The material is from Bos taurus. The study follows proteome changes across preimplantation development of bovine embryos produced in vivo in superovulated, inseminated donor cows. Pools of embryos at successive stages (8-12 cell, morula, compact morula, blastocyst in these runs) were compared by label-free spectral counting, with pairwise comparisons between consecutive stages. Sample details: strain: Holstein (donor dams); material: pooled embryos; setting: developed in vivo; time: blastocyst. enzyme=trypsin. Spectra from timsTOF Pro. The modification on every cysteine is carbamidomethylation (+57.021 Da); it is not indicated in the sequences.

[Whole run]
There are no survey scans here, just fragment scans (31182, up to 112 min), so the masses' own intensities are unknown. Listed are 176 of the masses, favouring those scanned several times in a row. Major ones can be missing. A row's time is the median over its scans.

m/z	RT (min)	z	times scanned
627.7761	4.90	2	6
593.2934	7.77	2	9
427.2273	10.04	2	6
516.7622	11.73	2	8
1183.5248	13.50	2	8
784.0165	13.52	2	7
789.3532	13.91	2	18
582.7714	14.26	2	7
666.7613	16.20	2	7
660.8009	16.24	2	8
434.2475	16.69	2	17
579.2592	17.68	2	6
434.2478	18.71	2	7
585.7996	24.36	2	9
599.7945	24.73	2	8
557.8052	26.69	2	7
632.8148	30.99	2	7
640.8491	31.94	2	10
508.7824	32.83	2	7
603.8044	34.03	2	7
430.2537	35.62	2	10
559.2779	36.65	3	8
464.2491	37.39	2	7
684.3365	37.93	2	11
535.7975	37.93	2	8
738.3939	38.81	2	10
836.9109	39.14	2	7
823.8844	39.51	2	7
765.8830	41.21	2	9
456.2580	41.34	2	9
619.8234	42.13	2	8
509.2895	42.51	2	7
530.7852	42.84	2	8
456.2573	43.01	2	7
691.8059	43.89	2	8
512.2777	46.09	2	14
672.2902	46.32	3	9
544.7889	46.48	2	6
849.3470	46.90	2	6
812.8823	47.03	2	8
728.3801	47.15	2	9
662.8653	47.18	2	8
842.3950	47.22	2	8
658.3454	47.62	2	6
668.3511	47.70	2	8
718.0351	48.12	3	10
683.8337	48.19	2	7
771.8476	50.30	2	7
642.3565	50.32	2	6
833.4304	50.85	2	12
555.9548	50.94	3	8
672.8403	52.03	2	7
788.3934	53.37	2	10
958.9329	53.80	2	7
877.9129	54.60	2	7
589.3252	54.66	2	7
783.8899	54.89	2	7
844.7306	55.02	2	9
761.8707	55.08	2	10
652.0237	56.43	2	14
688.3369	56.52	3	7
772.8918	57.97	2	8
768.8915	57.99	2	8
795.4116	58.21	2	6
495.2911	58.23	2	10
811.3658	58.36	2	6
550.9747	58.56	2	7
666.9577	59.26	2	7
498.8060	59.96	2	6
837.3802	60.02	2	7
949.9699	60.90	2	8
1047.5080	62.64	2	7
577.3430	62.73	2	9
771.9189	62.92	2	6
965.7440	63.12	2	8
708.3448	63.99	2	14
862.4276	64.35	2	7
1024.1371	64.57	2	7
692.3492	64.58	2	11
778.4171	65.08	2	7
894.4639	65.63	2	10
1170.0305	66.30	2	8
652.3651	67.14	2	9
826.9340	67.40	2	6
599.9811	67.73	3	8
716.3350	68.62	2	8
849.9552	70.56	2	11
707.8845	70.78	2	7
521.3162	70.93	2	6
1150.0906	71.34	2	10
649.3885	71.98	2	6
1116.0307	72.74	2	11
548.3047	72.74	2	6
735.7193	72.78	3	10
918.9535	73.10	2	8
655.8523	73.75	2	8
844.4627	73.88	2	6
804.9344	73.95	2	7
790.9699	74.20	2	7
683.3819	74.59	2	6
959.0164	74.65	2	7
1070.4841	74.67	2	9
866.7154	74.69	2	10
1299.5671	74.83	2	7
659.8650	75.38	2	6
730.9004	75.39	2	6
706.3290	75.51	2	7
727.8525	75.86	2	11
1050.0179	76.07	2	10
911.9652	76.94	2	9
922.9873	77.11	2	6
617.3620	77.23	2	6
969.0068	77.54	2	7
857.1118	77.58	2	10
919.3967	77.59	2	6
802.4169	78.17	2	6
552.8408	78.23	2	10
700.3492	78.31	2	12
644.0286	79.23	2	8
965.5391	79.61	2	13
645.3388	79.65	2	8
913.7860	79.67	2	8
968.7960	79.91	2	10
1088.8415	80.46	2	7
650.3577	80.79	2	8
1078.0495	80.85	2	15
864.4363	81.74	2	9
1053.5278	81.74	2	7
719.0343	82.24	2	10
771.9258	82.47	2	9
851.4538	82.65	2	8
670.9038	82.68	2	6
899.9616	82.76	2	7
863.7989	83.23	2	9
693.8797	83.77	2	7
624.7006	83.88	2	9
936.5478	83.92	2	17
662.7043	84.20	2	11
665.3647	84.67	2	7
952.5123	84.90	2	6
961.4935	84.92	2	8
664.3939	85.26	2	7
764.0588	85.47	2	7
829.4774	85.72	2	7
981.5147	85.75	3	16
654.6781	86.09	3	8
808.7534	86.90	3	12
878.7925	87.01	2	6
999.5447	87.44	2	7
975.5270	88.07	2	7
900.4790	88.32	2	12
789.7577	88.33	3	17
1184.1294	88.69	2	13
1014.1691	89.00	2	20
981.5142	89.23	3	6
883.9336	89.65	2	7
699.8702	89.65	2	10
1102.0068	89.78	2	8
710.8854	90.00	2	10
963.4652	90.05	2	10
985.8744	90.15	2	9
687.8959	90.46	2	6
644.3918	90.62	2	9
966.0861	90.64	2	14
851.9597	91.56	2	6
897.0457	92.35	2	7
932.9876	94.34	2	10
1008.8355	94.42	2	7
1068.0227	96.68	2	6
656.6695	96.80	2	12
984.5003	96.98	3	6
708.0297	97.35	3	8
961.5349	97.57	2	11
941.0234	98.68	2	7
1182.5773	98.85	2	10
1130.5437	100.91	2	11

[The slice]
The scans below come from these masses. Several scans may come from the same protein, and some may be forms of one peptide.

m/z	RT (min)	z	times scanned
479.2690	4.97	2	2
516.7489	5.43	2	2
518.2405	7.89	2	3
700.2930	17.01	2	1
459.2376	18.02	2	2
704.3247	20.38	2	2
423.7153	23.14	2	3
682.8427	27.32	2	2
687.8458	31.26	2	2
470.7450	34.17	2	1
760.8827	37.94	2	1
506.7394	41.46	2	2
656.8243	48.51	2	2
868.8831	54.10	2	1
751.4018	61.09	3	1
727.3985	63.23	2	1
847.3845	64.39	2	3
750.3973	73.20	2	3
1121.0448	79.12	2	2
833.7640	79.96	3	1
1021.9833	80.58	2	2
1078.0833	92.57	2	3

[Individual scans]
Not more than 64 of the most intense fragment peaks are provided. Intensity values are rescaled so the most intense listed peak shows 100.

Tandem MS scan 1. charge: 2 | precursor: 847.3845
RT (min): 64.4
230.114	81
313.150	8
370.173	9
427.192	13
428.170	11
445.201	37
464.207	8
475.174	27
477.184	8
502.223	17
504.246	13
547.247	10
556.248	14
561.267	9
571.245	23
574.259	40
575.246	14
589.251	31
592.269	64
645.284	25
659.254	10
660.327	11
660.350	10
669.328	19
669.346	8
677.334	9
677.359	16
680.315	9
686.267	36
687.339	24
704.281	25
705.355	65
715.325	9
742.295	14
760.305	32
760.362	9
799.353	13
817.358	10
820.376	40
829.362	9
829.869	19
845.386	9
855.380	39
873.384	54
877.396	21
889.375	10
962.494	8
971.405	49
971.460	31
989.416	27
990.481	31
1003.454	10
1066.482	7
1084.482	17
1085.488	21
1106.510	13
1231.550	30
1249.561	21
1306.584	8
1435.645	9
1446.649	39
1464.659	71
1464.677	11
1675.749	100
Peak assignments: no assignments
Potential peptides: none found

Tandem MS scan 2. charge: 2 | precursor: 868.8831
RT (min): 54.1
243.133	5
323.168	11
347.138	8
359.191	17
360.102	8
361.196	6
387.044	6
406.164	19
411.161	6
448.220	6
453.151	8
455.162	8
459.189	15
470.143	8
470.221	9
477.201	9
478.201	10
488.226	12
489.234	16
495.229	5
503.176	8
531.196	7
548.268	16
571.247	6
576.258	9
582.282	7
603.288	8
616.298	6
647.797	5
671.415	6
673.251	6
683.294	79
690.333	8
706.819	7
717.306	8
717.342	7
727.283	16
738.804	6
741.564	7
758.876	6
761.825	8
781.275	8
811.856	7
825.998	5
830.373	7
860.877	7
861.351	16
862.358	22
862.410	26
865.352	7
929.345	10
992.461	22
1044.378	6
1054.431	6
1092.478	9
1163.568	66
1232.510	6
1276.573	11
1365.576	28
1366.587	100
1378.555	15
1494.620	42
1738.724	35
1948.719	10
Peak assignments: 359.191: y3; 488.226: y4; 992.461: y8; 1365.576: y11; 683.294: y11^2; 1494.620: y12; 243.133: b2; 1378.555: b11; 470.221: y4-18; 738.804: y12-18^2; 727.283: b6-18; 503.176: int. EPEM(+15.99)
Potential peptides:
1. ELEPEM(+15.99)EFEVEPDK	0.90
Source protein: Pinin (PNN, Q3SYT5)

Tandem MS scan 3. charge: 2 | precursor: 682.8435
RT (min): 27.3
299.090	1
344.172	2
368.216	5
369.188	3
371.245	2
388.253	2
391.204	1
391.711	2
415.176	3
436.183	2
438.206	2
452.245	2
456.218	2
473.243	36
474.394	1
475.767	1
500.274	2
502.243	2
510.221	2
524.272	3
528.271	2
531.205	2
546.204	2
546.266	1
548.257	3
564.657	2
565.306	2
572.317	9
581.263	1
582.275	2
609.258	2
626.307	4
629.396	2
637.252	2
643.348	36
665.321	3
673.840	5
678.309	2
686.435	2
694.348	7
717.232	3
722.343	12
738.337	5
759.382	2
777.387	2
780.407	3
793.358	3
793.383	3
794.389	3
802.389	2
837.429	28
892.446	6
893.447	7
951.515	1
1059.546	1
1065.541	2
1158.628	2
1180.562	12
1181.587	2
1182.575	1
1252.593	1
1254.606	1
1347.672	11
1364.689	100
Peak assignments: 473.243: y4; 572.317: y5; 643.348: y6; 780.407: y7; 837.429: y8; 475.767: y9^2; 1065.541: y10; 1180.562: y11; 626.307: y12^2; 415.176: b4; 528.271: b5; 722.343: b7; 793.383: b8; 892.446: b9; 456.218: y4-17; 524.272: y10-18^2; 582.275: y11-17^2; 694.348: a7; 673.840: prec-18^2; 1364.689: prec; 893.447: b9 M+1
Potential peptides:
1. LADDLGHAVPNSR	0.99
Source protein: Large ribosomal subunit protein mL50 (MRPL50, Q2KI49)

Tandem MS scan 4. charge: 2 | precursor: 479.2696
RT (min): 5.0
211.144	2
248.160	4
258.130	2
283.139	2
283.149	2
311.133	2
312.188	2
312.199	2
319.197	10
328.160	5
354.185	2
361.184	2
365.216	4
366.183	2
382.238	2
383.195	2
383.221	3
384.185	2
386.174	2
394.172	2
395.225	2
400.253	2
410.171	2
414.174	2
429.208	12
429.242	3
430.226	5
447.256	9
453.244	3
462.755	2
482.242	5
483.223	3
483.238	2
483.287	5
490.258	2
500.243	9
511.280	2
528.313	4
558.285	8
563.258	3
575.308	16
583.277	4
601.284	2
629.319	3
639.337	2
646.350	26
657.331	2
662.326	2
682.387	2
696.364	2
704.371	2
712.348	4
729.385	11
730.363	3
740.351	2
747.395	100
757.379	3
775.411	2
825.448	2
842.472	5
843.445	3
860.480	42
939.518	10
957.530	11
Peak assignments: 248.160: y2; 319.197: y3; 447.256: y4; 575.308: y5; 646.350: y6; 747.395: y7; 860.480: y8; 211.144: b2; 312.188: b3; 383.221: b4; 511.280: b5; 639.337: b6; 429.242: y4-18; 430.226: y4-17; 558.285: y5-17; 629.319: y6-17; 729.385: y7-18; 730.363: y7-17; 842.472: y8-18; 843.445: y8-17; 365.216: b4-18; 483.287: a5; 957.530: prec; 328.160: int. AQQ; 429.208: int. TAQQ
Potential peptides:
1. PLTAQQATK	0.99
Source protein: Fibronectin (FN1, P07589)

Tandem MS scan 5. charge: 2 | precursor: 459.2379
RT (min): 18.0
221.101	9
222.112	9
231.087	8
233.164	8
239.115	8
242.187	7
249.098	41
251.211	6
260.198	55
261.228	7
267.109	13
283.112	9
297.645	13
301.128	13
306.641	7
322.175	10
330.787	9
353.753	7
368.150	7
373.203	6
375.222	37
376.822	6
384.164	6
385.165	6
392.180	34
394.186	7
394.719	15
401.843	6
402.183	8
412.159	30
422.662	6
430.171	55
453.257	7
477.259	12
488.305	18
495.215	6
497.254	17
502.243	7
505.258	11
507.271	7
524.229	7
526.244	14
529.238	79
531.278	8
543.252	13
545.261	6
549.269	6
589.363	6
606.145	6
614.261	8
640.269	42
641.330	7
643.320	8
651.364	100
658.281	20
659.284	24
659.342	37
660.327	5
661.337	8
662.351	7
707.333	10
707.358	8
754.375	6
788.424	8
Peak assignments: 260.198: y2; 375.222: y3; 488.305: y4; 651.364: y5; 788.424: y6; 394.719: y6^2; 267.109: b2; 430.171: b3; 543.252: b4; 658.281: b5; 242.187: y2-18; 249.098: b2-18; 412.159: b3-18; 640.269: b5-18; 239.115: a2; 402.183: a3; 301.128: int. HY; 392.180: int. YID; 529.238: int. HYID
Potential peptides:
1. EHYIDLK	0.99
Source protein: Nucleoside diphosphate kinase A 1 (NME1-1, P52174) (or a close relative)

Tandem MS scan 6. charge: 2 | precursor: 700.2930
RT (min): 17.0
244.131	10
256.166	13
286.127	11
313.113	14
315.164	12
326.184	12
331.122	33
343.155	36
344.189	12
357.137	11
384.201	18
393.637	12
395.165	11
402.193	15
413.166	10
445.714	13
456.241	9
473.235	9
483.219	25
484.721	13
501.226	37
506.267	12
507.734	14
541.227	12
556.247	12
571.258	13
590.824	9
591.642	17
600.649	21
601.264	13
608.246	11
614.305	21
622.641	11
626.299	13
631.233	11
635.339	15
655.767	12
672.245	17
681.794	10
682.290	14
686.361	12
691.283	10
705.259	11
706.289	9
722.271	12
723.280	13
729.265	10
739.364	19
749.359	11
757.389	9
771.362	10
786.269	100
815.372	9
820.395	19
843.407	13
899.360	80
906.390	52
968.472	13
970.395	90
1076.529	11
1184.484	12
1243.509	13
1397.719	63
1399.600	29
Peak assignments: 786.269: y6; 393.637: y6^2; 899.360: y7; 970.395: y8; 1184.484: y10; 331.122: b4; 501.226: b6; 614.305: b7; 722.271: y6-64; 906.390: y8-64; 655.767: y12-18^2; 313.113: b4-18; 483.219: b6-18; 473.235: a6; 691.283: prec-18^2
Potential peptides:
1. ASGDVAIDM(+15.99)M(+15.99)DSR	0.90
Source protein: Syntaxin-5 (STX5, Q08DB5)

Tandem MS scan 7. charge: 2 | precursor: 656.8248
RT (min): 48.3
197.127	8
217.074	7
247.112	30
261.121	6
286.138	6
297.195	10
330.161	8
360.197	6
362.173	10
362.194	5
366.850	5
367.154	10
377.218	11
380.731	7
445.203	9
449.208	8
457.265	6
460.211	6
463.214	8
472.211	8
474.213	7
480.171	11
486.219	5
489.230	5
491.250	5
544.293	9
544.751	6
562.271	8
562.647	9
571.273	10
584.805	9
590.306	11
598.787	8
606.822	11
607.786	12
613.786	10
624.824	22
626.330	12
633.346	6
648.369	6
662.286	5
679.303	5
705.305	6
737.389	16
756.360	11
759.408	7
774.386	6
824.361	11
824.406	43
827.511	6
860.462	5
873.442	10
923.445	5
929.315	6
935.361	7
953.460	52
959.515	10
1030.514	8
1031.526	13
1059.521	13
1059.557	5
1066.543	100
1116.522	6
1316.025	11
Peak assignments: 491.250: y4; 590.306: y5; 737.389: y6; 824.406: y7; 953.460: y8; 1066.543: y9; 247.112: b2; 360.197: b3; 489.230: b4; 474.213: y4-17; 598.787: y10-17^2; 873.442: b8-64; 362.173: int. FVD; 449.208: int. SFVD
Potential peptides:
1. VM(+15.99)LESFVDTQK	0.99
Source protein: DNA replication licensing factor MCM2 (MCM2, A0A3Q1LHC9)

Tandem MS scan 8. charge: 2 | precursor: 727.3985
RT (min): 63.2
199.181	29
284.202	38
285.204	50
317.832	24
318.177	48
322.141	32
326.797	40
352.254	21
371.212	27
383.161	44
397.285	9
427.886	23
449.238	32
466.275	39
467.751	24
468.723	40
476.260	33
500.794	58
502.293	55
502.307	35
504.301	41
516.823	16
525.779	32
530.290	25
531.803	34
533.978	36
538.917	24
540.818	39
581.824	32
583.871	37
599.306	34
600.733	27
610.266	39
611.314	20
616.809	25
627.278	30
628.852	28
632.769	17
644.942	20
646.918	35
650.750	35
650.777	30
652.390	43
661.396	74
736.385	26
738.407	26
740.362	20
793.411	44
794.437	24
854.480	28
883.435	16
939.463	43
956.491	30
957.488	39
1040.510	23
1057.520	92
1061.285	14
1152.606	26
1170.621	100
Peak assignments: 318.177: y3; 502.293: y5; 736.385: y7; 793.411: y8; 956.491: y9; 1057.520: y10; 1170.621: y11; 284.202: b3; 397.285: b4; 661.396: b6; 939.463: y9-17; 1040.510: y10-17; 1152.606: y11-18; 322.141: int. TYG
Potential peptides:
1. AVLITYGAYAINGK	0.99
Source protein: Methyltransferase-like 26 (METTL26, Q32KX8)

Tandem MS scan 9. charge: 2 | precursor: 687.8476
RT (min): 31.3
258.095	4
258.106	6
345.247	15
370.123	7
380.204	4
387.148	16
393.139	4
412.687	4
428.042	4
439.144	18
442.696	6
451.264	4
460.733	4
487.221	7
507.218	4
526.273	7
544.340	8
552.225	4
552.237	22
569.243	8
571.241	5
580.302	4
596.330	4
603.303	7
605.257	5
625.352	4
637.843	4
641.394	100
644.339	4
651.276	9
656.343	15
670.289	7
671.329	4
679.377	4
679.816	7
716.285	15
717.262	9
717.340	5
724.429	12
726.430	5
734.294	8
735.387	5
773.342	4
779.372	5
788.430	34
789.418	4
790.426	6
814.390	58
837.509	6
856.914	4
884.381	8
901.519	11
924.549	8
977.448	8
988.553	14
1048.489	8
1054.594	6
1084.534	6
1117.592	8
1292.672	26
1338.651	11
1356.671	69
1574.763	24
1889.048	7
Peak assignments: 345.247: y3; 544.340: y5; 641.394: y6; 788.430: y7; 901.519: y8; 451.264: y8^2; 988.553: y9; 1117.592: y10; 258.106: b2; 387.148: b3; 734.294: b6; 724.429: y7-64; 837.509: y8-64; 924.549: y9-64; 370.123: b3-17; 569.243: b5-18; 716.285: b6-18; 717.262: b6-17; 884.381: b8-18
Potential peptides:
1. QEESLM(+15.99)PAQVVK	0.99
Source protein: EH domain-containing protein 1 (EHD1, Q5E9R3)
Probably co-isolated: TTFHPVGSSVAYPNHYQR/3 at m/z 687.67, with 717.340: y5; 814.390: y6; 977.448: y7; 1048.489: y8; 1084.534: b11; 1574.763: y14

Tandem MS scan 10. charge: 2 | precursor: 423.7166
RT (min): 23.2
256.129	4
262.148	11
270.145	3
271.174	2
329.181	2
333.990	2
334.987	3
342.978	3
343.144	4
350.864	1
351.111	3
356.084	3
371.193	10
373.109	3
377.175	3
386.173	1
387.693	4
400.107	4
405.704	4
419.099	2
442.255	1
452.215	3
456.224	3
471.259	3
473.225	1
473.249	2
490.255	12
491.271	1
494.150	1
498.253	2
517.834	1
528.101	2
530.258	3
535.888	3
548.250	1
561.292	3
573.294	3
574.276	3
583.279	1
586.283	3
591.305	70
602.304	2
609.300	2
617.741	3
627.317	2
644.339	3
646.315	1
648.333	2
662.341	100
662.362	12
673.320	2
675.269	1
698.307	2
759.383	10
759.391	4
Peak assignments: 591.305: y4; 662.341: y5; 759.391: y6; 256.129: b3; 442.255: y3-18; 573.294: y4-18; 574.276: y4-17; 644.339: y5-18; 371.193: y6-18^2
Potential peptides:
1. SPAMERR	0.55
Source protein: Voltage-dependent P/Q-type calcium channel subunit alpha (CACNA1A, A0AAA9RZH4), if the peptide is right

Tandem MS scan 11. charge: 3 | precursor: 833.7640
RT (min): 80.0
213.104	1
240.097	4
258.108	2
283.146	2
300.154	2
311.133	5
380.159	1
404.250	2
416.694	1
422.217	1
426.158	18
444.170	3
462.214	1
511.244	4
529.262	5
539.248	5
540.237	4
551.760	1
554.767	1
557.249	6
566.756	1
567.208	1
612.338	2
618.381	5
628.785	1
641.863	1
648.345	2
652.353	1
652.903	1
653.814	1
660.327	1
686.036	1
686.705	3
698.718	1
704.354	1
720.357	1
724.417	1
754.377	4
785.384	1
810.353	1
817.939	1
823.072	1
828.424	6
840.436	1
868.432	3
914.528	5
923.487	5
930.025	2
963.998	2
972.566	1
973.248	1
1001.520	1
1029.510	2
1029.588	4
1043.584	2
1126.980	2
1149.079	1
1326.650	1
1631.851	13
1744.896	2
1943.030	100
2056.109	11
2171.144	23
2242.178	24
Peak assignments: 404.250: y4; 618.381: y6; 914.528: y9; 1631.851: y15; 923.487: y17^2; 1943.030: y18; 2056.109: y19; 2171.144: y20; 2242.178: y21; 258.108: b2; 444.170: b4; 557.249: b5; 868.432: b8; 240.097: b2-18; 311.133: b3-18; 426.158: b4-18; 539.248: b5-18; 720.357: b13-18^2; 529.262: a5; 300.154: int. ADL
Potential peptides:
1. EQADLPTLGFTHFQPAQLTTVGK	0.90
Source protein: Adenylosuccinate lyase (ADSL, A3KN12)

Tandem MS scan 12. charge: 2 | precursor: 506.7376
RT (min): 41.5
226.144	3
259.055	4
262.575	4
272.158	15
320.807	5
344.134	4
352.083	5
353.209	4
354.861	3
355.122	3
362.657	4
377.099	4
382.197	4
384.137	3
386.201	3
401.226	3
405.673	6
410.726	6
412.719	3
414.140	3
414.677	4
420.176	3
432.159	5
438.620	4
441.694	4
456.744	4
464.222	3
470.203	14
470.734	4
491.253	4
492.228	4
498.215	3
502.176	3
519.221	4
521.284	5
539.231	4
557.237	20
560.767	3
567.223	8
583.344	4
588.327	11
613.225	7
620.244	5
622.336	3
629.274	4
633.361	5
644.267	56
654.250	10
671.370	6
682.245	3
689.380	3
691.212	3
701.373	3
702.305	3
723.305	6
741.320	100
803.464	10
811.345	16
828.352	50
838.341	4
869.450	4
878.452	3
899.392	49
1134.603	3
Peak assignments: no assignments
Potential peptides: unassigned

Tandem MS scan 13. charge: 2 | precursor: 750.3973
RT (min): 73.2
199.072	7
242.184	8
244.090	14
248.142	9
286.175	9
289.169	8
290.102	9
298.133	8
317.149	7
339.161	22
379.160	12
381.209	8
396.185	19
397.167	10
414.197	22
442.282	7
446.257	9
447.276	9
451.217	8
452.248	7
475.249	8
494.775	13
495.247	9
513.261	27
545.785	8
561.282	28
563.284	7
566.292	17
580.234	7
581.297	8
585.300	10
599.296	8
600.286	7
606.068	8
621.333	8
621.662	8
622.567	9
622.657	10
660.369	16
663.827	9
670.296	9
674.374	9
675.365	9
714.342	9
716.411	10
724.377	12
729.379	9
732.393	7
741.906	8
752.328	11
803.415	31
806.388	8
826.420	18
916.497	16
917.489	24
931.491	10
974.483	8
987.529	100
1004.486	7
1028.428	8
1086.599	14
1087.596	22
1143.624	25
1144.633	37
Peak assignments: 446.257: y4; 561.282: y5; 674.374: y6; 803.415: y7; 916.497: y8; 987.529: y9; 1086.599: y10; 1143.624: y11; 244.090: b2; 414.197: b4; 513.261: b5; 826.420: b8; 339.161: b3-18; 396.185: b4-18; 397.167: b4-17; 495.247: b5-18; 566.292: b6-18
Potential peptides:
1. ENLGVALEIDGLEK	0.99
Source protein: Coiled-coil domain-containing protein 167 (CCDC167, A1A4P9)

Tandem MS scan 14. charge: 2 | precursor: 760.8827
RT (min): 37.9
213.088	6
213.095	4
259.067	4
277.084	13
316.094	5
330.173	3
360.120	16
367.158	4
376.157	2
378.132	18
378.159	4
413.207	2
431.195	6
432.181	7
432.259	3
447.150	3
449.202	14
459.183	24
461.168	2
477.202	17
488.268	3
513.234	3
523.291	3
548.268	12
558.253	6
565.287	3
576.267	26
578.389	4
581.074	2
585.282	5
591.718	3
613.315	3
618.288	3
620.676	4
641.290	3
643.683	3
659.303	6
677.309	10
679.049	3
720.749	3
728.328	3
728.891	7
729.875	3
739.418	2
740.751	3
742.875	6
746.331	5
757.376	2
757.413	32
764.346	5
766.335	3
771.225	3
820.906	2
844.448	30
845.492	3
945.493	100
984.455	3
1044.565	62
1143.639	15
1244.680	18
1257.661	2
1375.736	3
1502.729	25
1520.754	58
Peak assignments: 432.259: y4; 757.413: y7; 844.448: y8; 945.493: y9; 1044.565: y10; 1143.639: y11; 1244.680: y12; 277.084: b2; 378.132: b3; 477.202: b4; 576.267: b5; 677.309: b6; 764.346: b7; 213.088: b2-64; 360.120: b3-18; 459.183: b4-18; 558.253: b5-18; 613.315: b6-64; 659.303: b6-18; 746.331: b7-18; 449.202: a4; 1520.754: prec
Potential peptides:
1. M(+15.99)ETVVTSPVEGTVR	0.99
Source protein: Pyruvate carboxylase, mitochondrial (PC, Q29RK2)

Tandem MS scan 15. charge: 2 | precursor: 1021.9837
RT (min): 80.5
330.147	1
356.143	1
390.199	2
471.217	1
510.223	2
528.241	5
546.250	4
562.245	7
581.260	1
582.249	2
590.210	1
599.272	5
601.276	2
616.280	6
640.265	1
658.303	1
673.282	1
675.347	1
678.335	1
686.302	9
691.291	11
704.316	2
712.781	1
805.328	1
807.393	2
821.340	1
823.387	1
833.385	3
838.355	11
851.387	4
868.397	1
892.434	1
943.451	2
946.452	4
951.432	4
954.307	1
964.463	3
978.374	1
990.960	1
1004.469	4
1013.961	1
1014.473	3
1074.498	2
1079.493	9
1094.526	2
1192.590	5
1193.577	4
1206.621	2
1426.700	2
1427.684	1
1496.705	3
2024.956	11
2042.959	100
Peak assignments: 390.199: y3; 562.245: y5; 691.291: y6; 838.355: y7; 951.432: y8; 1079.493: y9; 1192.590: y10; 1426.700: y12; 892.434: y16^2; 546.250: b6; 704.316: b8; 851.387: b9; 964.463: b10; 673.282: y6-18; 821.340: y7-17; 528.241: b6-18; 599.272: b7-18; 686.302: b8-18; 833.385: b9-18; 946.452: b10-18; 823.387: a9; 2042.959: prec
Potential peptides:
1. GTTGTQASFLQLFEGDDQK	0.99
Source protein: Adenylosuccinate lyase (ADSL, A3KN12)

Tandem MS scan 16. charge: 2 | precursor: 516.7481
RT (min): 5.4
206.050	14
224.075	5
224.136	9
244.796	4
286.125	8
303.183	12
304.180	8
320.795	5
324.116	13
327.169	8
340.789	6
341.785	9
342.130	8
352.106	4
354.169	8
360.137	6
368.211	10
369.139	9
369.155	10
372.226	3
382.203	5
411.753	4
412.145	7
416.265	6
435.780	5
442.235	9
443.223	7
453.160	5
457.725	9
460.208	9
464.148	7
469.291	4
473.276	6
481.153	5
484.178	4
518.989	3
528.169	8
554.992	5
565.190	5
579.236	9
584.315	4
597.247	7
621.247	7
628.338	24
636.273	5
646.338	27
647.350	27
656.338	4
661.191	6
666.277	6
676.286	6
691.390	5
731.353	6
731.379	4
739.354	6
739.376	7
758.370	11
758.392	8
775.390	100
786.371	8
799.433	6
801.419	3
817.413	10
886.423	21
Peak assignments: 303.183: y2; 416.265: y3; 775.390: y6; 628.338: y5-18; 758.370: y6-17; 886.423: y7-17; 443.223: y7-18^2; 369.139: b3-18; 342.130: int. EET-18; 360.137: int. EET
Potential peptides:
1. EQEETIQR	0.30
Source protein: Syntaxin-5 (STX5, Q08DB5), if the peptide is right

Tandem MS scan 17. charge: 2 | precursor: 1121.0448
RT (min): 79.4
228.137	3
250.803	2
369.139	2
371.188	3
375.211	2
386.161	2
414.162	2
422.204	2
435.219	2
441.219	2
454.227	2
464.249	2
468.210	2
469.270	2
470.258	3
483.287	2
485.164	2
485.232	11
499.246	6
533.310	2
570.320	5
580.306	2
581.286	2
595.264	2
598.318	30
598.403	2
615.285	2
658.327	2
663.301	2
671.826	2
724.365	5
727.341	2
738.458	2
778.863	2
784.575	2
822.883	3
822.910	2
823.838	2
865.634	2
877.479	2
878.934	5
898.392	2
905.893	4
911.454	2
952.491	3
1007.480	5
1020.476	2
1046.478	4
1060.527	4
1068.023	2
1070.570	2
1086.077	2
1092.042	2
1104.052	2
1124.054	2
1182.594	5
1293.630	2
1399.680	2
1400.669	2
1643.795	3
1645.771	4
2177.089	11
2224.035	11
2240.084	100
Peak assignments: 724.365: y6; 1399.680: y12; 1643.795: y14; 878.934: y15^2; 1007.480: y17^2; 228.137: b2; 485.232: b4; 598.318: b5; 1060.527: b9; 468.210: b4-17; 580.306: b5-18; 581.286: b5-17; 570.320: a5; 470.258: int. ENII; 499.246: int. QQEL
Potential peptides:
1. VQQELPFM(+15.99)ATENIIMAM(+31.99)VK	0.15
2. VQQELPFM(+15.99)ATENIIM(+31.99)AMVK	0.10
3. VQQELPFMATENIIM(+31.99)AM(+15.99)VK	0.05
Source protein: Adenylosuccinate lyase (ADSL, A3KN12), if the peptide is right

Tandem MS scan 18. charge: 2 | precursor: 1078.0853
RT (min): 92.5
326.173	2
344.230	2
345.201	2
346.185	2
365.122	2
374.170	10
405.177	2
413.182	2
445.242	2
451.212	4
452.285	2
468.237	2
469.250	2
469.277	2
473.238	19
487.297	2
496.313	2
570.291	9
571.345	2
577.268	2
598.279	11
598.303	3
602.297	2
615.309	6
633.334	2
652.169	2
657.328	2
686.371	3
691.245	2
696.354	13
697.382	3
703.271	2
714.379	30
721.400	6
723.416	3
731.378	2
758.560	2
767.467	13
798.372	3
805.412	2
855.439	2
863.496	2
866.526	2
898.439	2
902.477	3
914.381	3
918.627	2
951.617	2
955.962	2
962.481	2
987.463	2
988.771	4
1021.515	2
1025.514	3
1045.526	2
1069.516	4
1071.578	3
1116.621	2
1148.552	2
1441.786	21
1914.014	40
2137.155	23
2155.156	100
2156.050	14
Peak assignments: 571.345: y5; 767.467: y7; 866.526: y8; 1116.621: y10; 1441.786: y13; 721.400: y13^2; 1914.014: y17; 468.237: b4; 615.309: b5; 714.379: b6; 451.212: b4-17; 598.279: b5-17; 1021.515: b9-18; 2155.156: prec; 374.170: int. PEF; 473.238: int. PEFV; 570.291: int. PEFVP
Potential peptides:
1. QLPEFVPLDYSVPVEVPVK	0.90
Source protein: Large ribosomal subunit protein mL65 (MRPS30, P82924)

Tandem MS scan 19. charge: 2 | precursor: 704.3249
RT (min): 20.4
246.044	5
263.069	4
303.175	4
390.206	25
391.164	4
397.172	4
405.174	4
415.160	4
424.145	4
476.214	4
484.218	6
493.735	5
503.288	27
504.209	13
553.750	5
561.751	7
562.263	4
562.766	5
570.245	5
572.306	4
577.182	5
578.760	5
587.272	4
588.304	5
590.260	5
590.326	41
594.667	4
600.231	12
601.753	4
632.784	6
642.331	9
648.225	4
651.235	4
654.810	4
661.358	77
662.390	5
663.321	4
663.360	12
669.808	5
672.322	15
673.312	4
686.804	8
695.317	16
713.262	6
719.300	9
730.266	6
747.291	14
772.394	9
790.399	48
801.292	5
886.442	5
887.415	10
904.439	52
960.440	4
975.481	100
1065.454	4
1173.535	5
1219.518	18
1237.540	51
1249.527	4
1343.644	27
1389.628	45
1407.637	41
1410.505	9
Peak assignments: 303.175: y3; 390.206: y4; 503.288: y5; 590.326: y6; 661.358: y7; 790.399: y8; 904.439: y9; 975.481: y10; 1237.540: y12; 504.209: b5; 747.291: b7; 572.306: y6-18; 772.394: y8-18; 887.415: y9-17; 1173.535: y12-64; 1219.518: y12-18; 415.160: b4-18; 730.266: b7-17; 476.214: a5; 719.300: a7; 672.322: prec-64^2; 695.317: prec-18^2; 1407.637: prec; 263.069: int. DM(+15.99)
Potential peptides:
1. AVDM(+15.99)ANEASLSGAR	0.99
Source protein: sn-1-specific diacylglycerol lipase ABHD11 (ABHD11, Q3SZ73)

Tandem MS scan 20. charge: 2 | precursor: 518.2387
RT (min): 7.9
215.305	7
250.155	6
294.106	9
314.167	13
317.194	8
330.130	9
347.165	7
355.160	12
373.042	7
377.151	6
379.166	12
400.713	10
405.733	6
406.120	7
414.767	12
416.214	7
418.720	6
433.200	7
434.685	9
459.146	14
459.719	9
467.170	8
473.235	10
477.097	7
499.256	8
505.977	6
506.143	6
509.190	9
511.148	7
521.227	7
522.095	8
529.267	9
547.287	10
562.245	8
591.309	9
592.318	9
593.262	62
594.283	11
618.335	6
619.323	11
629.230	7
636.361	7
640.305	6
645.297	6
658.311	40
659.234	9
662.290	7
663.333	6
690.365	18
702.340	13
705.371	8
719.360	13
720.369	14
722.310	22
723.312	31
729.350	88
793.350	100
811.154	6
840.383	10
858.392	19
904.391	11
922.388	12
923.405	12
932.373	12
Peak assignments: 317.194: y3; 593.262: y5; 722.310: y6; 793.350: y7; 922.388: y8; 314.167: b3; 529.267: y5-64; 658.311: y6-64; 729.350: y7-64; 858.392: y8-64; 904.391: y8-18; 330.130: int. EAE
Potential peptides:
1. LEAEM(+15.99)EAAR	0.99
Source protein: Paraspeckle component 1 (PSPC1, Q1LZD9)

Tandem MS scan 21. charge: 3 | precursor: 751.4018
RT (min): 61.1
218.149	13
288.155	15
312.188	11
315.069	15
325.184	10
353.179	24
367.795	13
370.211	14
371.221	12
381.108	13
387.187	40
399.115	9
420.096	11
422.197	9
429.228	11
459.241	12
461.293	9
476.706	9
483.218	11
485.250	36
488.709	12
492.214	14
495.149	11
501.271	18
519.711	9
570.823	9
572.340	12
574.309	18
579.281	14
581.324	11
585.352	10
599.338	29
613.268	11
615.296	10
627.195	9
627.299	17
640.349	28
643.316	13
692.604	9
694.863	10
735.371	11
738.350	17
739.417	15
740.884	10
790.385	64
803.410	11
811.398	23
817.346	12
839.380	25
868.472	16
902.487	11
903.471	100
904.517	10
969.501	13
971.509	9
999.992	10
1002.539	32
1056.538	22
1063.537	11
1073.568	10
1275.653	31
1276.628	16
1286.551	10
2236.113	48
Peak assignments: no assignments
Potential peptides: no peptide assigned

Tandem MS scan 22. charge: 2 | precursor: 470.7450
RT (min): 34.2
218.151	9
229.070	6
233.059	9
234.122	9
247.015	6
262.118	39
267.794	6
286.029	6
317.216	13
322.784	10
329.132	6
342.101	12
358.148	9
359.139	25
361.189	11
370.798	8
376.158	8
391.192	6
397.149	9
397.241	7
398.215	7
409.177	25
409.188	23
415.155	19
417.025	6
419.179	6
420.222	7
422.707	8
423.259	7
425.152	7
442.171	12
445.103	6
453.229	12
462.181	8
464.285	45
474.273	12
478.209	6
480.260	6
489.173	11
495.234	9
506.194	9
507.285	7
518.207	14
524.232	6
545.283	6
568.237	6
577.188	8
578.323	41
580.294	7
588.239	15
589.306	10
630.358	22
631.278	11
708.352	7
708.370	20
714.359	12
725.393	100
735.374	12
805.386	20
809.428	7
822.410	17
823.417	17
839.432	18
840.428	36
Peak assignments: 218.151: y2; 317.216: y3; 464.285: y4; 578.323: y5; 725.393: y6; 839.432: y7; 420.222: y7^2; 708.370: y6-17; 822.410: y7-17; 376.158: int. NFN; 823.417: y7-17 M+1
Potential peptides:
1. TNFNFVAK	0.99
Source protein: sn-1-specific diacylglycerol lipase ABHD11 (ABHD11, Q3SZ73)

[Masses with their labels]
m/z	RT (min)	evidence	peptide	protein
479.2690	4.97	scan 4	PLTAQQATK	FN1
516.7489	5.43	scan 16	EQEETIQR (only a guess)	STX5, if the peptide is right
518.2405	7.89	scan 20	LEAEM(+15.99)EAAR	PSPC1
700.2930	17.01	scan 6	ASGDVAIDM(+15.99)M(+15.99)DSR	STX5
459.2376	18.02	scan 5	EHYIDLK	NME1-1 (or a close relative)
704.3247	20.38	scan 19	AVDM(+15.99)ANEASLSGAR	ABHD11
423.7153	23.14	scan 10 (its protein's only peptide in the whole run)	SPAMERR (uncertain)	CACNA1A, if the peptide is right (rests on one peptide)
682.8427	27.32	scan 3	LADDLGHAVPNSR	MRPL50
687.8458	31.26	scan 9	QEESLM(+15.99)PAQVVK	EHD1
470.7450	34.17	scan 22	TNFNFVAK	ABHD11
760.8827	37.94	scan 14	M(+15.99)ETVVTSPVEGTVR	PC
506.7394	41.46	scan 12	unlabelled	-
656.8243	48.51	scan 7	VM(+15.99)LESFVDTQK	MCM2
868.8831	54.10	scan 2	ELEPEM(+15.99)EFEVEPDK	PNN
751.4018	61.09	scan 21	unlabelled	-
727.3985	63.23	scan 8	AVLITYGAYAINGK	METTL26
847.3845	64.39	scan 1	unlabelled	-
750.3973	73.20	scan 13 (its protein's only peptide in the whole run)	ENLGVALEIDGLEK	CCDC167 (rests on one peptide)
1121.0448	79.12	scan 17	VQQELPFM(+15.99)ATENIIMAM(+31.99)VK (only a guess)	ADSL, if the peptide is right
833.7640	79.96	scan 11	EQADLPTLGFTHFQPAQLTTVGK	ADSL
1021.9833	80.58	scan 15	GTTGTQASFLQLFEGDDQK	ADSL
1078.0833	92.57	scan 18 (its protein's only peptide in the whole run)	QLPEFVPLDYSVPVEVPVK	MRPS30 (rests on one peptide)

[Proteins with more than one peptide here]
- Scans 11 and 15: 2 peptides of Adenylosuccinate lyase (ADSL, A3KN12). These scans cover residues 154-176 and 206-224 of its 490 residues. Scan 17 may belong here too.
- Scans 19 and 22: 2 peptides of sn-1-specific diacylglycerol lipase ABHD11 (ABHD11, Q3SZ73). These scans cover residues 68-75 and 174-187 of its 303 residues.